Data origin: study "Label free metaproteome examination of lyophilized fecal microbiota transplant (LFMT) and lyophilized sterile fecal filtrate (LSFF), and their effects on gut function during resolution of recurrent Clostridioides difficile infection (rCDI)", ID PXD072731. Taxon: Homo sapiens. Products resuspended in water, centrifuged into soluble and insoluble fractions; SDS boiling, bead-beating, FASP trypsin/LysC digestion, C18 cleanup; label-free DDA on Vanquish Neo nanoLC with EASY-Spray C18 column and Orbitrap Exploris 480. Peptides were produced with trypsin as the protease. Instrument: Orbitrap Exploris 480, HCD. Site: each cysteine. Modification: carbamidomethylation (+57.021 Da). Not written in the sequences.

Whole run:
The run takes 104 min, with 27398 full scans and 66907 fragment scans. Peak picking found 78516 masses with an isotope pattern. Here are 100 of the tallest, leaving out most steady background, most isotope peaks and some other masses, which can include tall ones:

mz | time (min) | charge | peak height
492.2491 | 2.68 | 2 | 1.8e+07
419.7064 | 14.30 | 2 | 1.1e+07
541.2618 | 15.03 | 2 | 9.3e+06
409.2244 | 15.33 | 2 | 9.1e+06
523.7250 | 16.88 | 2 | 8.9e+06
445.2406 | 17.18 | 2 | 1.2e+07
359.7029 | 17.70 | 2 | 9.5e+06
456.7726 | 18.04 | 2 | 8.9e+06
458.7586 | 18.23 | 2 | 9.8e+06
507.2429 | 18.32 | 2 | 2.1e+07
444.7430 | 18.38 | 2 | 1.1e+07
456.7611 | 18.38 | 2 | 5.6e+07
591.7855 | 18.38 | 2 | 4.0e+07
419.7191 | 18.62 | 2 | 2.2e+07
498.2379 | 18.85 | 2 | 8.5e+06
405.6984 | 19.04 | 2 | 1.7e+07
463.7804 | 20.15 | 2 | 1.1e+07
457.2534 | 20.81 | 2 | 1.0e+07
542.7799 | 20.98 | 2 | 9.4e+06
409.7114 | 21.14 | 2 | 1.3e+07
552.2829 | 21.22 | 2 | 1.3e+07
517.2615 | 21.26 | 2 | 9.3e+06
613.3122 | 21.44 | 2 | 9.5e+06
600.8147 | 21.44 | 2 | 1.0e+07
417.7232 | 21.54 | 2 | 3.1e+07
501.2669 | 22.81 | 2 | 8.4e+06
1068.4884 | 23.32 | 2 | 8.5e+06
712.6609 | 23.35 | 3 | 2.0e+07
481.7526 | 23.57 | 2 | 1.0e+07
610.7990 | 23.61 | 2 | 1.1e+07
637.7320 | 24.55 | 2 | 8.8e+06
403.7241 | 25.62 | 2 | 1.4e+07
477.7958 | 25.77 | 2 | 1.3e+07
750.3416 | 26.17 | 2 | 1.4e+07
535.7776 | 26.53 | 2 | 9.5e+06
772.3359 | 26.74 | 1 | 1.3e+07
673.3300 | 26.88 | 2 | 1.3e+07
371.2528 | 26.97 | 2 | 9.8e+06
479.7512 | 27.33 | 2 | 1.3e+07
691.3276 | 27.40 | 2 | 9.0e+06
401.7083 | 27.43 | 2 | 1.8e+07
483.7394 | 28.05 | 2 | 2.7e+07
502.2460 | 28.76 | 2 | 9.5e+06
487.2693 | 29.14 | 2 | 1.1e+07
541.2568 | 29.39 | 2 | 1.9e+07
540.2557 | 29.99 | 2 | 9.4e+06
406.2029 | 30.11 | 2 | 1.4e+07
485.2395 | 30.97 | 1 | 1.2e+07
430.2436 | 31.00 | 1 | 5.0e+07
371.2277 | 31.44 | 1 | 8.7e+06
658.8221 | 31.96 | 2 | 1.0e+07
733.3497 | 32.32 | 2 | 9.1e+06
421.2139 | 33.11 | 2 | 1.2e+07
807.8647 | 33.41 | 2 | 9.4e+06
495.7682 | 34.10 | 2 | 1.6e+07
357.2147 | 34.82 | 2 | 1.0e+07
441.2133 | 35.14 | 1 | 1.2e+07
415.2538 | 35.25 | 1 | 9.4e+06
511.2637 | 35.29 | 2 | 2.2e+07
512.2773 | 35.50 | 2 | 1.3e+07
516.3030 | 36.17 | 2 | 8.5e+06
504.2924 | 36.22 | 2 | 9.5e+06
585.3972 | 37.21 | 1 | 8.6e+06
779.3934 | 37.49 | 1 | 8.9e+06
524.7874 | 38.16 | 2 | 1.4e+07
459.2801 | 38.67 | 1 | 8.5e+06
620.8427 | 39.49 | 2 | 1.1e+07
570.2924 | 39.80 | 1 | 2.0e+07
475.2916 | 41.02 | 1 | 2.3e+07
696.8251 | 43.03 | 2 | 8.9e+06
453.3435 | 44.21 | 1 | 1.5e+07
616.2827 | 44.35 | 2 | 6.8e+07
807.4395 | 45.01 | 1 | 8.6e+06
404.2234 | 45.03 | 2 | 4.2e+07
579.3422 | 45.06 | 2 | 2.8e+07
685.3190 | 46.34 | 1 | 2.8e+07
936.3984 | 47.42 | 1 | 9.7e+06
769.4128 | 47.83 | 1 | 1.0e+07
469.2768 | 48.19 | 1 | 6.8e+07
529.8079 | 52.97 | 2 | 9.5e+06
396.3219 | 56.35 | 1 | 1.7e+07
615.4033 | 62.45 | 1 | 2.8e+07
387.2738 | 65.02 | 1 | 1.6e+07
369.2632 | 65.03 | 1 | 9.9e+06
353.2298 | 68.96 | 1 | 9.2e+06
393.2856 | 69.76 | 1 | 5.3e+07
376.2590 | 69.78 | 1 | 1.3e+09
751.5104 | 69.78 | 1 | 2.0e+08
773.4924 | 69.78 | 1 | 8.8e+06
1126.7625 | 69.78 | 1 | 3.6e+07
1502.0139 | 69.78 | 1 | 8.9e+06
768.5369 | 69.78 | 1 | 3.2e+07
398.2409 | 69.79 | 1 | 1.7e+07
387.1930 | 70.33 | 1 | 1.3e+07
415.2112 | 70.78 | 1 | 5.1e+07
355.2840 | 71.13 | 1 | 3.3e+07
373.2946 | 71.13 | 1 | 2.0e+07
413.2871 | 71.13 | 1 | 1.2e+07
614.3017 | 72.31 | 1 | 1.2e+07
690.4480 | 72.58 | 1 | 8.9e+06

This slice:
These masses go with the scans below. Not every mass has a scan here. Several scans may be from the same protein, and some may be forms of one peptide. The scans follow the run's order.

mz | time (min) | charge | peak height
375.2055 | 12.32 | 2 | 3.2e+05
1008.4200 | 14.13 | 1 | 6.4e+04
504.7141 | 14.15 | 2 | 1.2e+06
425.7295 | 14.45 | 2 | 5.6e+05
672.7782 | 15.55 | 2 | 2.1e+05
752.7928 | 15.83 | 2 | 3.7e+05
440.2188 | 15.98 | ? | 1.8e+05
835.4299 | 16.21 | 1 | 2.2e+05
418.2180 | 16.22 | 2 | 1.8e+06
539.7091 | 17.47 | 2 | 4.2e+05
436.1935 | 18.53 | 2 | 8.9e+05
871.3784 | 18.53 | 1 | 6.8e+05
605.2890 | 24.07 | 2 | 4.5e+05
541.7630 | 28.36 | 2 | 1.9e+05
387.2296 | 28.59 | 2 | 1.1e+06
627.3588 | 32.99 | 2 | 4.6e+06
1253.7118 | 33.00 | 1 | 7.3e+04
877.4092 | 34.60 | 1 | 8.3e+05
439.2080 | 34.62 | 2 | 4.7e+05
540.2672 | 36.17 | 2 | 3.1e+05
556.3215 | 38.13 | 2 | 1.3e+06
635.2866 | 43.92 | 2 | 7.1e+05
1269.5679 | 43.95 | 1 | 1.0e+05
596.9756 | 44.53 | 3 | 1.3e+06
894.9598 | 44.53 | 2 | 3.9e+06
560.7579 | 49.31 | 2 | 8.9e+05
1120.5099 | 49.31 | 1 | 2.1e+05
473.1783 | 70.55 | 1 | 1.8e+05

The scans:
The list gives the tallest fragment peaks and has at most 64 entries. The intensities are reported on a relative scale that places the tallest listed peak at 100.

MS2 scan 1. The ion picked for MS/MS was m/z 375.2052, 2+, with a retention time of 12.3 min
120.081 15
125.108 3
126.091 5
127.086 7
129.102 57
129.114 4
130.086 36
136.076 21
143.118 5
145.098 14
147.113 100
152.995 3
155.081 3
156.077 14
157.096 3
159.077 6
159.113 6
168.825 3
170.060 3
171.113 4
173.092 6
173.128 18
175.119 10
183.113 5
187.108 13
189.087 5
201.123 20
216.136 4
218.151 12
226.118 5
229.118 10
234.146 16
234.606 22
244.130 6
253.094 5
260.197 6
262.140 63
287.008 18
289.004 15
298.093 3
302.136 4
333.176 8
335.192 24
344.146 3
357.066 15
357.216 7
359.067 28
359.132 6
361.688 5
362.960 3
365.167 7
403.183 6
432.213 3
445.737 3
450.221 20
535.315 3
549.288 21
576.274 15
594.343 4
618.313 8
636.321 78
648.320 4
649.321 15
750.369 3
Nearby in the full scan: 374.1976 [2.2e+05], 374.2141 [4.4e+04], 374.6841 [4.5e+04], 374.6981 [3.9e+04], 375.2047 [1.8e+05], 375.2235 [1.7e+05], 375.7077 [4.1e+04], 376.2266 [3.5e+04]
Call: ISVDTSK (prob. 0.99)
Source protein: Immunoglobulin heavy variable 4-34 (IGHV4-34, P06331) (or a close relative)
Peak labels:
  147.113 y1
  636.321 y6
  129.102 y1-18
  130.086 y1-17
  335.192 y3
  549.288 y5
  201.123 b2
  450.221 y4
  173.128 a2
  234.146 y2
  187.108 SV internal
  618.313 y6-18
  159.113 SV-28 internal
  403.183 SVDT internal
  183.113 b2-18
  189.087 TS internal
  302.136 SVD internal
  216.136 y2-18
  432.213 y4-18

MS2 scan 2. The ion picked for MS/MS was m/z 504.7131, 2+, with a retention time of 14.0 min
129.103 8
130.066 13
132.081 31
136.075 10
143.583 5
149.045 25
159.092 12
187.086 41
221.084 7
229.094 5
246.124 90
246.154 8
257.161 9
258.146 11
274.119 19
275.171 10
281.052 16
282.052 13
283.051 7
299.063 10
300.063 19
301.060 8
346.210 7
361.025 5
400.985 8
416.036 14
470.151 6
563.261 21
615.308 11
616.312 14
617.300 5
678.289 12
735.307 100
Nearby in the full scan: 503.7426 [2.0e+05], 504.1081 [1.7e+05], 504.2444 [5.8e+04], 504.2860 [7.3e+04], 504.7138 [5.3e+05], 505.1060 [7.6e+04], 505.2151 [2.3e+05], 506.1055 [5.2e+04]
Call: SWGDGCAQK (prob. 0.99)
Source protein: Serine protease 1 (PRSS1, P07477)
Peak labels:
  735.307 y7
  246.124 a2
  563.261 y5
  274.119 b2
  159.092 Imm-W
  678.289 y6
  258.146 y2-17
  275.171 y2
  257.161 y2-18
  129.103 y1-18
  346.210 y3

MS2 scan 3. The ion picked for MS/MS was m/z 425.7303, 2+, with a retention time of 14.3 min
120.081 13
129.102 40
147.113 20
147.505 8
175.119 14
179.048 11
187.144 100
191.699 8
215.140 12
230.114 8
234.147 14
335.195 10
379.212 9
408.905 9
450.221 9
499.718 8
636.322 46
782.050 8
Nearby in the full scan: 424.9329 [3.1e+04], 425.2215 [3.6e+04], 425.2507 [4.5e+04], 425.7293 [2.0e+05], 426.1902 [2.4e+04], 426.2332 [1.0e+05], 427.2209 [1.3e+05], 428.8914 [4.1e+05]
Relative to scan 1, the neutral mass is about 101.05 Da heavier. Recurring here: that scan's y1, y2, y3, y4 and y6.
Call: TISVDTSK (prob. 0.99)
Source protein: Immunoglobulin heavy variable 4-34 (IGHV4-34, P06331) (or a close relative)
Peak labels:
  187.144 a2
  636.322 y6
  129.102 y1-18
  147.113 y1
  234.147 y2
  215.140 b2
  335.195 y3
  450.221 y4

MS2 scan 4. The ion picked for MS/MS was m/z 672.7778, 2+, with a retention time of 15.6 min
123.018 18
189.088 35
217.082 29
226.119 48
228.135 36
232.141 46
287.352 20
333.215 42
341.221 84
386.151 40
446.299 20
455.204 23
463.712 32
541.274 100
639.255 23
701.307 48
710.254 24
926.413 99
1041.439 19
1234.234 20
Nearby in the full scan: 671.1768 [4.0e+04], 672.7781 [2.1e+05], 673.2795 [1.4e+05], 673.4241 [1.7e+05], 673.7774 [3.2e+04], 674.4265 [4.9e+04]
Call: DTSDPQCPPDGR (prob. 0.99)
Source protein: Pantetheinase (VNN1, O95497)
Peak labels:
  541.274 y5
  926.413 y8
  701.307 y6
  226.119 PQ internal
  232.141 y2
  386.151 PQC internal
  189.088 a2
  463.712 y8^2
  217.082 b2
  1041.439 y9

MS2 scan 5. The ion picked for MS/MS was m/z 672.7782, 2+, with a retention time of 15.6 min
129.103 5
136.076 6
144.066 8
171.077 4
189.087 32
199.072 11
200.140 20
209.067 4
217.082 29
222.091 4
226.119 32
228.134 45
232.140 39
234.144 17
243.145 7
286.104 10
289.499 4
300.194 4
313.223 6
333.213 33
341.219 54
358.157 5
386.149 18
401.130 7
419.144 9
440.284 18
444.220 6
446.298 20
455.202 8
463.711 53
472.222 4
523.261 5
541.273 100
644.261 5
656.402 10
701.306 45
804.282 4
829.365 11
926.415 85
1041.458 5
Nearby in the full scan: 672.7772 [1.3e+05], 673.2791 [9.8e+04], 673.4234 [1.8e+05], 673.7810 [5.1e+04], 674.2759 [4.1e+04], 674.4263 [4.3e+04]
Same precursor as scan 4 and at about the same time. Shared peaks include that scan's b2, y2, y5, y6, y8 and y8^2.
Call: DTSDPQCPPDGR (prob. 0.99)
Source protein: Pantetheinase (VNN1, O95497)
Peak labels:
  541.273 y5
  926.415 y8
  463.711 y8^2
  701.306 y6
  232.140 y2
  226.119 PQ internal
  189.087 a2
  217.082 b2
  386.149 PQC internal
  829.365 y7
  199.072 b2-18
  286.104 b3-18
  419.144 b4
  455.202 y8-17^2
  401.130 b4-18
  444.220 y4
  523.261 y5-18
  804.282 b7

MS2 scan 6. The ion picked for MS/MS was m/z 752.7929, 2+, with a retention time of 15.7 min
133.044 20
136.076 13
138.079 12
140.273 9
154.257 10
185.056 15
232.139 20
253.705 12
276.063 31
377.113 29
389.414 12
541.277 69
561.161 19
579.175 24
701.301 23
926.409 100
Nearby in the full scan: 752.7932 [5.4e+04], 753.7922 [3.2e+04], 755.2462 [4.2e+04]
Relative to scan 5, the neutral mass is about 160.03 Da heavier. Shared peaks include scan 5's y2, y5, y6 and y8. Moved by the same mass: scan 5's b2 to 377.113 (b3 here), b4 to 579.175 (b5 here).
Call: CDTSDPQCPPDGR (prob. 0.99)
Source protein: Pantetheinase (VNN1, O95497)
Peak labels:
  926.409 y8
  541.277 y5
  276.063 b2
  377.113 b3
  579.175 b5
  701.301 y6
  133.044 a1
  232.139 y2
  561.161 b5-18

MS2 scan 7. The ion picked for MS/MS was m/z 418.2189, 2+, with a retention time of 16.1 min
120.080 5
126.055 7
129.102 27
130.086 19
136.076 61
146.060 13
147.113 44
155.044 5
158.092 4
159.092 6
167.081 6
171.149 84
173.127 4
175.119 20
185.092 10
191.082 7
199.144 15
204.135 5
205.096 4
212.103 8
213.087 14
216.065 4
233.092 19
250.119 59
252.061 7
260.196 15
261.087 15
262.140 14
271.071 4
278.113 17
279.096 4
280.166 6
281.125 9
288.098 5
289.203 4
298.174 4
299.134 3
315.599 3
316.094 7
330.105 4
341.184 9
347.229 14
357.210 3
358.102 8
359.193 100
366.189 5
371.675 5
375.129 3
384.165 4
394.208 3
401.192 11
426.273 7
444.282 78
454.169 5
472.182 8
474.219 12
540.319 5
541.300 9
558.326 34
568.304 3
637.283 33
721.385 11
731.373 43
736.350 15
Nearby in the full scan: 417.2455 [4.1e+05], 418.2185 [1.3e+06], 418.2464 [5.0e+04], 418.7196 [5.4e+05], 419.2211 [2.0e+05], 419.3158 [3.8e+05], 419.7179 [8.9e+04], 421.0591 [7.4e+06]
Call: NYNPSLK (prob. 0.99)
Source protein: Immunoglobulin heavy variable 4-34 (IGHV4-34, P06331) (or a close relative)
Peak labels:
  444.282 y4
  136.076 Imm-Y
  250.119 a2
  147.113 y1
  558.326 y5
  129.102 y1-18
  130.086 y1-17
  278.113 b2
  260.196 y2
  261.087 b2-17
  347.229 y3
  721.385 y6
  185.092 PS internal
  281.125 NPS-18 internal
  541.300 y5-17
  212.103 NP internal
  472.182 b4-17
  426.273 y4-18
  280.166 PSL-18 internal
  167.081 PS-18 internal
  540.319 y5-18
  298.174 PSL internal
  375.129 b3-17
  299.134 NPS internal

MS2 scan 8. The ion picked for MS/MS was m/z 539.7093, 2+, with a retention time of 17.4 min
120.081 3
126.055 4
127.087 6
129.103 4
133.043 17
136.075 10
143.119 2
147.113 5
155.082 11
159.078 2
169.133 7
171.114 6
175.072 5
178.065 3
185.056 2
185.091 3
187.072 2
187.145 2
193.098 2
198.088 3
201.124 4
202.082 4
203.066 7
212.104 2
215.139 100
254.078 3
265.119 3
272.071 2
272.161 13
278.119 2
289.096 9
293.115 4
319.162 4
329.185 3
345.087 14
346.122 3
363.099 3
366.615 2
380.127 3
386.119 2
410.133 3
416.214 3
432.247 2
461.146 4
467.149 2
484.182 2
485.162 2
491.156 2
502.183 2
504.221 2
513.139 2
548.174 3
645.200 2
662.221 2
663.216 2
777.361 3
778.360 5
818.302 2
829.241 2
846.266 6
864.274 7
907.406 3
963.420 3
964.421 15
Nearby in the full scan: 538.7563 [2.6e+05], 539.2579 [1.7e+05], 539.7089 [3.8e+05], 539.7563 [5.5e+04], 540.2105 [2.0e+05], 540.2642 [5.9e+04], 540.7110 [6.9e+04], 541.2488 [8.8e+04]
Call: DSCQGDSGGPV (prob. 0.99)
Source protein: Serine protease 1 (PRSS1, P07477) (or a close relative)
Peak labels:
  215.139 y2
  133.043 Imm-C(cam)
  345.087 b3-18
  272.161 y3
  155.082 GP internal
  289.096 CQ internal
  864.274 b9
  203.066 b2
  846.266 b9-18
  127.087 GP-28 internal
  175.072 a2
  461.146 CQGD internal
  202.082 SGG internal
  416.214 y5
  548.174 b5
  363.099 b3
  329.185 y4
  491.156 b4
  212.104 GGP internal
  663.216 b6
  645.200 b6-18
  185.056 b2-18

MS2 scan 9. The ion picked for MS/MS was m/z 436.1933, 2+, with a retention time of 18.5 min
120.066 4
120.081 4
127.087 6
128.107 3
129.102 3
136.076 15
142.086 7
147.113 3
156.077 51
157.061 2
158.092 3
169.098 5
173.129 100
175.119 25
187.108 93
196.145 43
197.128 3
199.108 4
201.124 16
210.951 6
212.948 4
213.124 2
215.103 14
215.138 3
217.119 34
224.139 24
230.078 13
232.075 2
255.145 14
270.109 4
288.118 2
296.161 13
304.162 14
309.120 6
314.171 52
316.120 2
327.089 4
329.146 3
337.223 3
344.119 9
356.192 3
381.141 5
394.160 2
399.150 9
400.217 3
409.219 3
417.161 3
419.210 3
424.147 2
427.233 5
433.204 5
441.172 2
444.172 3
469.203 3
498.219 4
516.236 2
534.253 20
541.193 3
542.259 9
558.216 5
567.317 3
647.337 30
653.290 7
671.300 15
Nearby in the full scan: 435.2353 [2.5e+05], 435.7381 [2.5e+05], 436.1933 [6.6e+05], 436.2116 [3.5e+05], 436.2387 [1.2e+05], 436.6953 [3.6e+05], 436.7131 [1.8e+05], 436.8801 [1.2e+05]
Call: DVNDNPPT (prob. 0.99)
Source protein: Cadherin-related family member 2 (CDHR2, Q9BYE9) (or a close relative)
Peak labels:
  187.108 a2
  314.171 y3
  217.119 y2
  215.103 b2
  296.161 y3-18
  344.119 NDN internal
  558.216 b5
  120.066 y1
  199.108 y2-18
  444.172 b4
  329.146 b3
  541.193 b5-17
  441.172 NDNP internal

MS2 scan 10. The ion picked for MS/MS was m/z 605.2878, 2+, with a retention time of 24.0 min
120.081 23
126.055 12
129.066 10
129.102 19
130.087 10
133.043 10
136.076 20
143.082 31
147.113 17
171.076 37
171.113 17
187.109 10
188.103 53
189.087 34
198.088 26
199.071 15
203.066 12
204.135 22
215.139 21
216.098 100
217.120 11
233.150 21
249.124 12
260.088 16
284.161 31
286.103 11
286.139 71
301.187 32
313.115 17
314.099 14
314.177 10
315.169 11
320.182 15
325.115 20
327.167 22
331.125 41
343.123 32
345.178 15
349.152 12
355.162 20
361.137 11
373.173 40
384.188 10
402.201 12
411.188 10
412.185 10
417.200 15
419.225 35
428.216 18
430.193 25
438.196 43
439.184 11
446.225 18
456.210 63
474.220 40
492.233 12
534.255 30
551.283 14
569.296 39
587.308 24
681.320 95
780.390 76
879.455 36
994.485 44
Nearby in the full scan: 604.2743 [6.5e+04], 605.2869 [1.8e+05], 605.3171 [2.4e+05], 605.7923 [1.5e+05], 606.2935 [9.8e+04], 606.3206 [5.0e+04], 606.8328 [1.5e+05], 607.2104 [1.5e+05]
Call: NTDVVFDSQGK (prob. 0.90)
Source protein: Pantetheinase (VNN1, O95497)
Peak labels:
  216.098 b2
  681.320 y6
  780.390 y7
  188.103 a2
  994.485 y9
  331.125 b3
  879.455 y8
  419.225 y4
  534.255 y5
  198.088 b2-18
  430.193 b4
  120.081 Imm-F
  204.135 y2
  129.102 y1-18
  147.113 y1
  313.115 b3-18
  199.071 b2-17
  314.099 b3-17
  402.201 y4-17
  203.066 DS internal
  315.169 y3-17
  187.109 y2-17
  412.185 b4-18
  130.087 y1-17

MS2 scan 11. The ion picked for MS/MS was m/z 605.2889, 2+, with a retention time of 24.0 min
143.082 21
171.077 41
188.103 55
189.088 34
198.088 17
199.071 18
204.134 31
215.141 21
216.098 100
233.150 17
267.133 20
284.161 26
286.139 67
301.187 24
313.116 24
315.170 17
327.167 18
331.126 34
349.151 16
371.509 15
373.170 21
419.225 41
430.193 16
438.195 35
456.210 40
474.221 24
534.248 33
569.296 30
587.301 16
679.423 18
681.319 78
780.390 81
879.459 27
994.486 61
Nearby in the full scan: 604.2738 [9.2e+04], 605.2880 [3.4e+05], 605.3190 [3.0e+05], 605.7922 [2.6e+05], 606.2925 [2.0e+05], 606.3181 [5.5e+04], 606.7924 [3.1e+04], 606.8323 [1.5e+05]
The same precursor as scan 10 and at about the same time. Shared peaks include scan 10's b4, y2, y4, y5, y6, y7, y8 and y9.
Call: NTDVVFDSQGK (prob. 0.99)
Source protein: Pantetheinase (VNN1, O95497)
Peak labels:
  216.098 b2
  780.390 y7
  681.319 y6
  994.486 y9
  188.103 a2
  419.225 y4
  331.126 b3
  534.248 y5
  204.134 y2
  879.459 y8
  313.116 b3-18
  199.071 b2-17
  315.170 y3-17
  198.088 b2-18
  430.193 b4

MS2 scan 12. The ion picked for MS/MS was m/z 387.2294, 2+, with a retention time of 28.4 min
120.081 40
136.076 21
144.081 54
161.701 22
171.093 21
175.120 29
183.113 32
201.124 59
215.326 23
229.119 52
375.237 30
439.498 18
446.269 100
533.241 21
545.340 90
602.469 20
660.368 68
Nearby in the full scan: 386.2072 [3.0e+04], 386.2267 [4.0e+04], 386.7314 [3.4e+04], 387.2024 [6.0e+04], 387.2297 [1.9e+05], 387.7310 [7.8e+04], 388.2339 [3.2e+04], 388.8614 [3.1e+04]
Call: LDVASLR (prob. 0.99)
Source protein: Cadherin-related family member 2 (CDHR2, Q9BYE9) (or a close relative)
Peak labels:
  446.269 y4
  545.340 y5
  660.368 y6
  201.124 a2
  229.119 b2
  375.237 y3
  175.120 y1

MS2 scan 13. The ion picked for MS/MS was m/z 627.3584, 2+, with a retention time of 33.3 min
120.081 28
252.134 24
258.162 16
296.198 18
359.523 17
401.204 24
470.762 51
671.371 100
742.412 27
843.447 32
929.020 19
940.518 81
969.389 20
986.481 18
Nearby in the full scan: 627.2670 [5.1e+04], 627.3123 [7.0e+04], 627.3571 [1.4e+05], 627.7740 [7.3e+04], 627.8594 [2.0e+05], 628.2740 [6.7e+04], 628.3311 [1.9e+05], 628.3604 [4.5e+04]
Call: ISLPTAPPATGTK (prob. 0.90)
Source protein: Serine protease 1 (PRSS1, P07477)
Peak labels:
  671.371 y7
  940.518 y10
  470.762 y10^2
  843.447 y9
  742.412 y8
  296.198 b3-18

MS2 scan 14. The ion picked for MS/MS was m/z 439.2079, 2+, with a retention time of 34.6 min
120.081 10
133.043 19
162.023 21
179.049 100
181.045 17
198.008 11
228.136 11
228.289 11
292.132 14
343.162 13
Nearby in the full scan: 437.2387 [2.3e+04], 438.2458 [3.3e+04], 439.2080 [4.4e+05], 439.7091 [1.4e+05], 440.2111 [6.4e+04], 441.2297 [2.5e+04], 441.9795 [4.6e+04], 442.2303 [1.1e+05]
Call: AGVDVGSLC (prob. 0.99)
Source protein: Cadherin-related family member 2 (CDHR2, Q9BYE9)
Peak labels:
  179.049 y1
  133.043 Imm-C(cam)
  292.132 y2
  343.162 b4
  228.136 b3

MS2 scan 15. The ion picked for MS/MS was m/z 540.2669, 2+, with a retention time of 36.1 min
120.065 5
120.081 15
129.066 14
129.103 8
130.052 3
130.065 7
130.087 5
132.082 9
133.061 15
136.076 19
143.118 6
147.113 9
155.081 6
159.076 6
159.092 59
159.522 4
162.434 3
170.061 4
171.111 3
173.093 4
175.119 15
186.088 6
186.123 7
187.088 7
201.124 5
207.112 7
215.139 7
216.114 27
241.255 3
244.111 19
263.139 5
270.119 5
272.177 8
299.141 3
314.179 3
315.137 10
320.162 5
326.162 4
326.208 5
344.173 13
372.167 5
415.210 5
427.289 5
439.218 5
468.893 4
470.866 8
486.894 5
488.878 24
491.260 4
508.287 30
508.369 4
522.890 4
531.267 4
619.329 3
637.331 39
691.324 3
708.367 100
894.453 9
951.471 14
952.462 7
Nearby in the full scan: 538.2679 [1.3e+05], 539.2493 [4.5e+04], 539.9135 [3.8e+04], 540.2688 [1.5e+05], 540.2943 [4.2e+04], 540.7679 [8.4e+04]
Call: GAGWAEGYLR (prob. 0.99)
Source protein: Cadherin-related family member 2 (CDHR2, Q9BYE9)
Peak labels:
  708.367 y6
  159.092 Imm-W
  637.331 y5
  508.287 y4
  216.114 GW-28 internal
  244.111 GW internal
  136.076 Imm-Y
  175.119 y1
  129.066 b2
  951.471 y8
  344.173 a4
  894.453 y7
  186.088 b3
  372.167 b4
  439.218 y7-17^2
  531.267 precursor-18^2
  491.260 y4-17

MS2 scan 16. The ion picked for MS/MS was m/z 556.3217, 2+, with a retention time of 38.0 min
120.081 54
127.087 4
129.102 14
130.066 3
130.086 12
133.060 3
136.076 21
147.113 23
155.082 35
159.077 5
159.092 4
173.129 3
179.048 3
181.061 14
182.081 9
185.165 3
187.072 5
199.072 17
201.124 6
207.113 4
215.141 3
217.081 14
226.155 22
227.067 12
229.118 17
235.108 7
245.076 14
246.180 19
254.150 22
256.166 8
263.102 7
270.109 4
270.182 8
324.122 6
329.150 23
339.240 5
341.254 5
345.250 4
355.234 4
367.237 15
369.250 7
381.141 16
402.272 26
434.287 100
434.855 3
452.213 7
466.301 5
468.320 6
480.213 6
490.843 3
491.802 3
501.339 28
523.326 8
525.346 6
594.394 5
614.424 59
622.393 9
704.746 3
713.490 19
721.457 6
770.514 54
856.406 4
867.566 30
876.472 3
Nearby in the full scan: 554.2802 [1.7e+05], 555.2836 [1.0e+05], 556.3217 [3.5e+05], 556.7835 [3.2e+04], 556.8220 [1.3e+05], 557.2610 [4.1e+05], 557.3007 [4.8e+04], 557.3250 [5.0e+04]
Call: EDPGVLVGVVK (prob. 0.99)
Source protein: Cadherin-related family member 2 (CDHR2, Q9BYE9)
Peak labels:
  434.287 y9^2
  614.424 y6
  770.514 y8
  155.082 PG internal
  867.566 y9
  501.339 y5
  402.272 y4
  147.113 y1
  254.150 PGV internal
  713.490 y7
  246.180 y2
  381.141 b4-18
  367.237 PGVL internal
  217.081 a2
  129.102 y1-18
  245.076 b2
  130.086 y1-17
  227.067 b2-18
  256.166 VGV internal
  270.182 GVL internal
  523.326 PGVLVG internal
  369.250 GVLV internal
  480.213 b5-18
  324.122 b3-18
  466.301 PGVLV internal
  127.087 PG-28 internal
  345.250 y3
  270.109 DPG internal
  355.234 VGVV internal
  491.802 y10^2

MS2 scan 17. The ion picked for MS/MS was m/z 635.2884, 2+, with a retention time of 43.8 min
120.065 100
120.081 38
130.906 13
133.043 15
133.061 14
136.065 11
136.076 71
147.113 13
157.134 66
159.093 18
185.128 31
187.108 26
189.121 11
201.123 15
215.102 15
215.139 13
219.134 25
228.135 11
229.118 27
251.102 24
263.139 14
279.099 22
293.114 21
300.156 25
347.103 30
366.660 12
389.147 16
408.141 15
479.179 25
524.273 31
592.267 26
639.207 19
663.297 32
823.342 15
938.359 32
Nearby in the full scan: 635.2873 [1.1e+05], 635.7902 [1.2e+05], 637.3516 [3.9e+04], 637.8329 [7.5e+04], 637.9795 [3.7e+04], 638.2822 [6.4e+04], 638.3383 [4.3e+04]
Call: AIDYEACDLVT (prob. 0.99)
Source protein: Cadherin-related family member 2 (CDHR2, Q9BYE9)
Peak labels:
  120.065 y1
  136.076 Imm-Y
  157.134 a2
  938.359 b8
  663.297 b6
  185.128 b2
  347.103 ACD internal
  229.118 ID internal
  592.267 b5
  300.156 b3
  219.134 y2
  479.179 DYEA internal
  251.102 DY-28 internal
  279.099 DY internal
  293.114 YE internal
  389.147 CDL internal
  201.123 y2-18
  133.043 Imm-C(cam)
  408.141 DYE internal

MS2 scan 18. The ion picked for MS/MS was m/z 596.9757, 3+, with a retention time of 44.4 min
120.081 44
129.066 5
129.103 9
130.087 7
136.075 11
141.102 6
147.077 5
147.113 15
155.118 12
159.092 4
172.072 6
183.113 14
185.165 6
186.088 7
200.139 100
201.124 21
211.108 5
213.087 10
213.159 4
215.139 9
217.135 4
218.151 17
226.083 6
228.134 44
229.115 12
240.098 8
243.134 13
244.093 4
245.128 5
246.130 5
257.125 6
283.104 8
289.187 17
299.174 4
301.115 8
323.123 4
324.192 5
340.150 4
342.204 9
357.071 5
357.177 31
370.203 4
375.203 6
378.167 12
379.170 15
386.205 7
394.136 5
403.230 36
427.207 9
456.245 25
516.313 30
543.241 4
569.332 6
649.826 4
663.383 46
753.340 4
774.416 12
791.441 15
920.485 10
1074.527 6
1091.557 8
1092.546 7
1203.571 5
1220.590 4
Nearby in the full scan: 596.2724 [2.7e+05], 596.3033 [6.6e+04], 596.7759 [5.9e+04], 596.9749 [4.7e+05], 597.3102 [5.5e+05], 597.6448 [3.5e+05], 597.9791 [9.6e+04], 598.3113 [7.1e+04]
Call: NIEVLEGNEQFINAAK (prob. 0.99)
Source protein: Serine protease 1 (PRSS1, P07477) (or a close relative)
Peak labels:
  200.139 a2
  663.383 y6
  228.134 b2
  120.081 Imm-F
  403.230 y4
  357.177 b3
  516.313 y5
  456.245 b4
  201.124 y2-17
  289.187 y3
  218.151 y2
  147.113 y1
  791.441 y7
  243.134 IE internal
  774.416 y7-17
  920.485 y8
  215.139 IE-28 internal
  129.103 y1-18
  342.204 IEV internal
  1091.557 y10
  301.115 EGN internal
  283.104 EGN-18 internal
  130.087 y1-17
  386.205 y4-17
  186.088 NA internal
  375.203 FIN internal
  172.072 GN internal
  185.165 VL-28 internal
  1074.527 y10-17
  226.083 NE-18 internal
  569.332 b5
  257.125 NAA internal
  211.108 b2-17
  324.192 IEV-18 internal
  1203.571 y11-17
  213.159 VL internal
  340.150 b3-17
  299.174 INA internal
  1220.590 y11
  244.093 NE internal

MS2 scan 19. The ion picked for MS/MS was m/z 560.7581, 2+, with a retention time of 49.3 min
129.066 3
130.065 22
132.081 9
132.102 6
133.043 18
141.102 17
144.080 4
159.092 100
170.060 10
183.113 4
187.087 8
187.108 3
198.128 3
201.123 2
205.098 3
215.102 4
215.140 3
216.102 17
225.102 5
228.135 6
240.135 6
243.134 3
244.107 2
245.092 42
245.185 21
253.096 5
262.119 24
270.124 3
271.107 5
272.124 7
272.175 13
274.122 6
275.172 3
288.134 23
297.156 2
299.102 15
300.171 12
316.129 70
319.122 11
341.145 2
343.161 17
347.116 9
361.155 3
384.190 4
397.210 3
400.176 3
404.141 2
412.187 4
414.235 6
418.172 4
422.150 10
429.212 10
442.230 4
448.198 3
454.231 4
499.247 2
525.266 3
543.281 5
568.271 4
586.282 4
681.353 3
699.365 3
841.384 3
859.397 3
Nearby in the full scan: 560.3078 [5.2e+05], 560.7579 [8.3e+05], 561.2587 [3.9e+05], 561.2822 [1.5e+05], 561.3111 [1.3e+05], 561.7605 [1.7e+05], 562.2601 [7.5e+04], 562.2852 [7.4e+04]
Compared with scan 14, this peptide measures about 243.10 Da heavier. The peaks in common include that scan's b3 and b4. Shifted by that mass: that scan's y1 to 422.150 (y3 here).
Call: AGVDVGSLCWG (prob. 0.99)
Source protein: Cadherin-related family member 2 (CDHR2, Q9BYE9)
Peak labels:
  159.092 Imm-W
  262.119 y2
  133.043 Imm-C(cam)
  343.161 b4
  422.150 y3
  272.124 GVD internal
  414.235 a5
  228.135 b3
  586.282 b7
  568.271 b7-18
  418.172 GSLC internal
  442.230 b5
  699.365 b8
  681.353 b8-18
  841.384 b9-18
  129.066 b2
  859.397 b9
  361.155 SLC internal
  499.247 b6
  244.107 y2-18
  404.141 y3-18

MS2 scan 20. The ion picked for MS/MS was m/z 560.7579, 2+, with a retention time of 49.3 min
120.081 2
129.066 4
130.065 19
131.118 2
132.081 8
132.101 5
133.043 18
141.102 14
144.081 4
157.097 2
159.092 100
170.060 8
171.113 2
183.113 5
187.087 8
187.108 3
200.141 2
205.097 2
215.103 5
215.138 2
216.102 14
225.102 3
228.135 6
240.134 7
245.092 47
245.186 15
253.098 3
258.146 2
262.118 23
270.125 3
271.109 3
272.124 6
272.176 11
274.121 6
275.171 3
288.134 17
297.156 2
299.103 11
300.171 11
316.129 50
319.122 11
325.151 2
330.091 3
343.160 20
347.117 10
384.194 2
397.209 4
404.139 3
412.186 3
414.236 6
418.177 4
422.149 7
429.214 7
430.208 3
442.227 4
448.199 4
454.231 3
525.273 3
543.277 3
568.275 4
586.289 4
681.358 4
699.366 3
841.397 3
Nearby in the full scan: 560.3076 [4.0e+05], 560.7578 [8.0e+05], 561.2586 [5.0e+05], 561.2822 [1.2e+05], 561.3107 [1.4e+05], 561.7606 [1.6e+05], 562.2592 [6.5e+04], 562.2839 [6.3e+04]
The same precursor as scan 19 and at about the same time. Shared peaks include scan 19's b2, b3, b4, b5, b7, b8, y2 and y3.
Call: AGVDVGSLCWG (prob. 0.99)
Source protein: Cadherin-related family member 2 (CDHR2, Q9BYE9)
Peak labels:
  159.092 Imm-W
  262.118 y2
  343.160 b4
  133.043 Imm-C(cam)
  422.149 y3
  240.134 GSL-18 internal
  228.135 b3
  272.124 GVD internal
  414.236 a5
  442.227 b5
  568.275 b7-18
  681.358 b8-18
  129.066 b2
  586.289 b7
  418.177 GSLC internal
  699.366 b8
  404.139 y3-18
  325.151 b4-18
  200.141 a3
  258.146 GSL internal

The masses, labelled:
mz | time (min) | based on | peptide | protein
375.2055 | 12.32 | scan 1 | ISVDTSK | IGHV4-34 (or a close relative)
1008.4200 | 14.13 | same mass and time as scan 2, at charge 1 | SWGDGCAQK | PRSS1
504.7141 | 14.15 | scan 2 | SWGDGCAQK | PRSS1
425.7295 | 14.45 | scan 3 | TISVDTSK | IGHV4-34 (or a close relative)
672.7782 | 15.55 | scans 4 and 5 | DTSDPQCPPDGR | VNN1
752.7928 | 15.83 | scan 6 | CDTSDPQCPPDGR | VNN1
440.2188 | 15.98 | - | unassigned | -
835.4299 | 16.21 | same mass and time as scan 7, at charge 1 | NYNPSLK | IGHV4-34 (or a close relative)
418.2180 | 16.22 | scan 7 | NYNPSLK | IGHV4-34 (or a close relative)
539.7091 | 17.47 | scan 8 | DSCQGDSGGPV | PRSS1 (or a close relative)
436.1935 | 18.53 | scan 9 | DVNDNPPT | CDHR2 (or a close relative)
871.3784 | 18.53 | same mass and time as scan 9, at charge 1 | DVNDNPPT | CDHR2 (or a close relative)
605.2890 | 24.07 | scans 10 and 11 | NTDVVFDSQGK | VNN1
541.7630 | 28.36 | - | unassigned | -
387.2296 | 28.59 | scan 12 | LDVASLR | CDHR2 (or a close relative)
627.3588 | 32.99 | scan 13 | ISLPTAPPATGTK | PRSS1
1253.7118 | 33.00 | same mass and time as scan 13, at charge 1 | ISLPTAPPATGTK | PRSS1
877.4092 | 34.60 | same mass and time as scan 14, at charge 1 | AGVDVGSLC | CDHR2
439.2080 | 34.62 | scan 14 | AGVDVGSLC | CDHR2
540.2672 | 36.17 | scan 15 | GAGWAEGYLR | CDHR2
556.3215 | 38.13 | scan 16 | EDPGVLVGVVK | CDHR2
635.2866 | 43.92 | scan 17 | AIDYEACDLVT | CDHR2
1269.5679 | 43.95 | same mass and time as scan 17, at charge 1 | AIDYEACDLVT | CDHR2
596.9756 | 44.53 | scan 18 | NIEVLEGNEQFINAAK | PRSS1 (or a close relative)
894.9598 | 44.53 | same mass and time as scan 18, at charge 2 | NIEVLEGNEQFINAAK | PRSS1 (or a close relative)
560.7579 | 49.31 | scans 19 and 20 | AGVDVGSLCWG | CDHR2
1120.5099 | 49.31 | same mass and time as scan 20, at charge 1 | AGVDVGSLCWG | CDHR2
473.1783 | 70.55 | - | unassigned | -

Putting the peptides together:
- Scans 1, 3 and 7: 3 peptides of Immunoglobulin heavy variable 4-34 (IGHV4-34, P06331). These scans cover residues 84-90 and 94-101 of its 123 residues. Each could also come from a close relative.
- Scans 2, 8, 13 and 18: 4 peptides of Serine protease 1 (PRSS1, P07477). These scans cover residues 77-92, 126-138, 194-204 and 215-223 of its 247 residues. 2 of the peptides could also come from a close relative.
- Scans 4, 5, 6, 10 and 11: 3 peptides of Pantetheinase (VNN1, O95497). These scans cover residues 145-157 and 161-171 of its 513 residues.
- Scans 9, 12, 14, 15, 16, 17, 19 and 20: 7 peptides of Cadherin-related family member 2 (CDHR2, Q9BYE9). These scans cover residues 707-717, 750-759, 800-814, 854-864 and 881-891 of its 1310 residues. 2 of the peptides could also come from a close relative.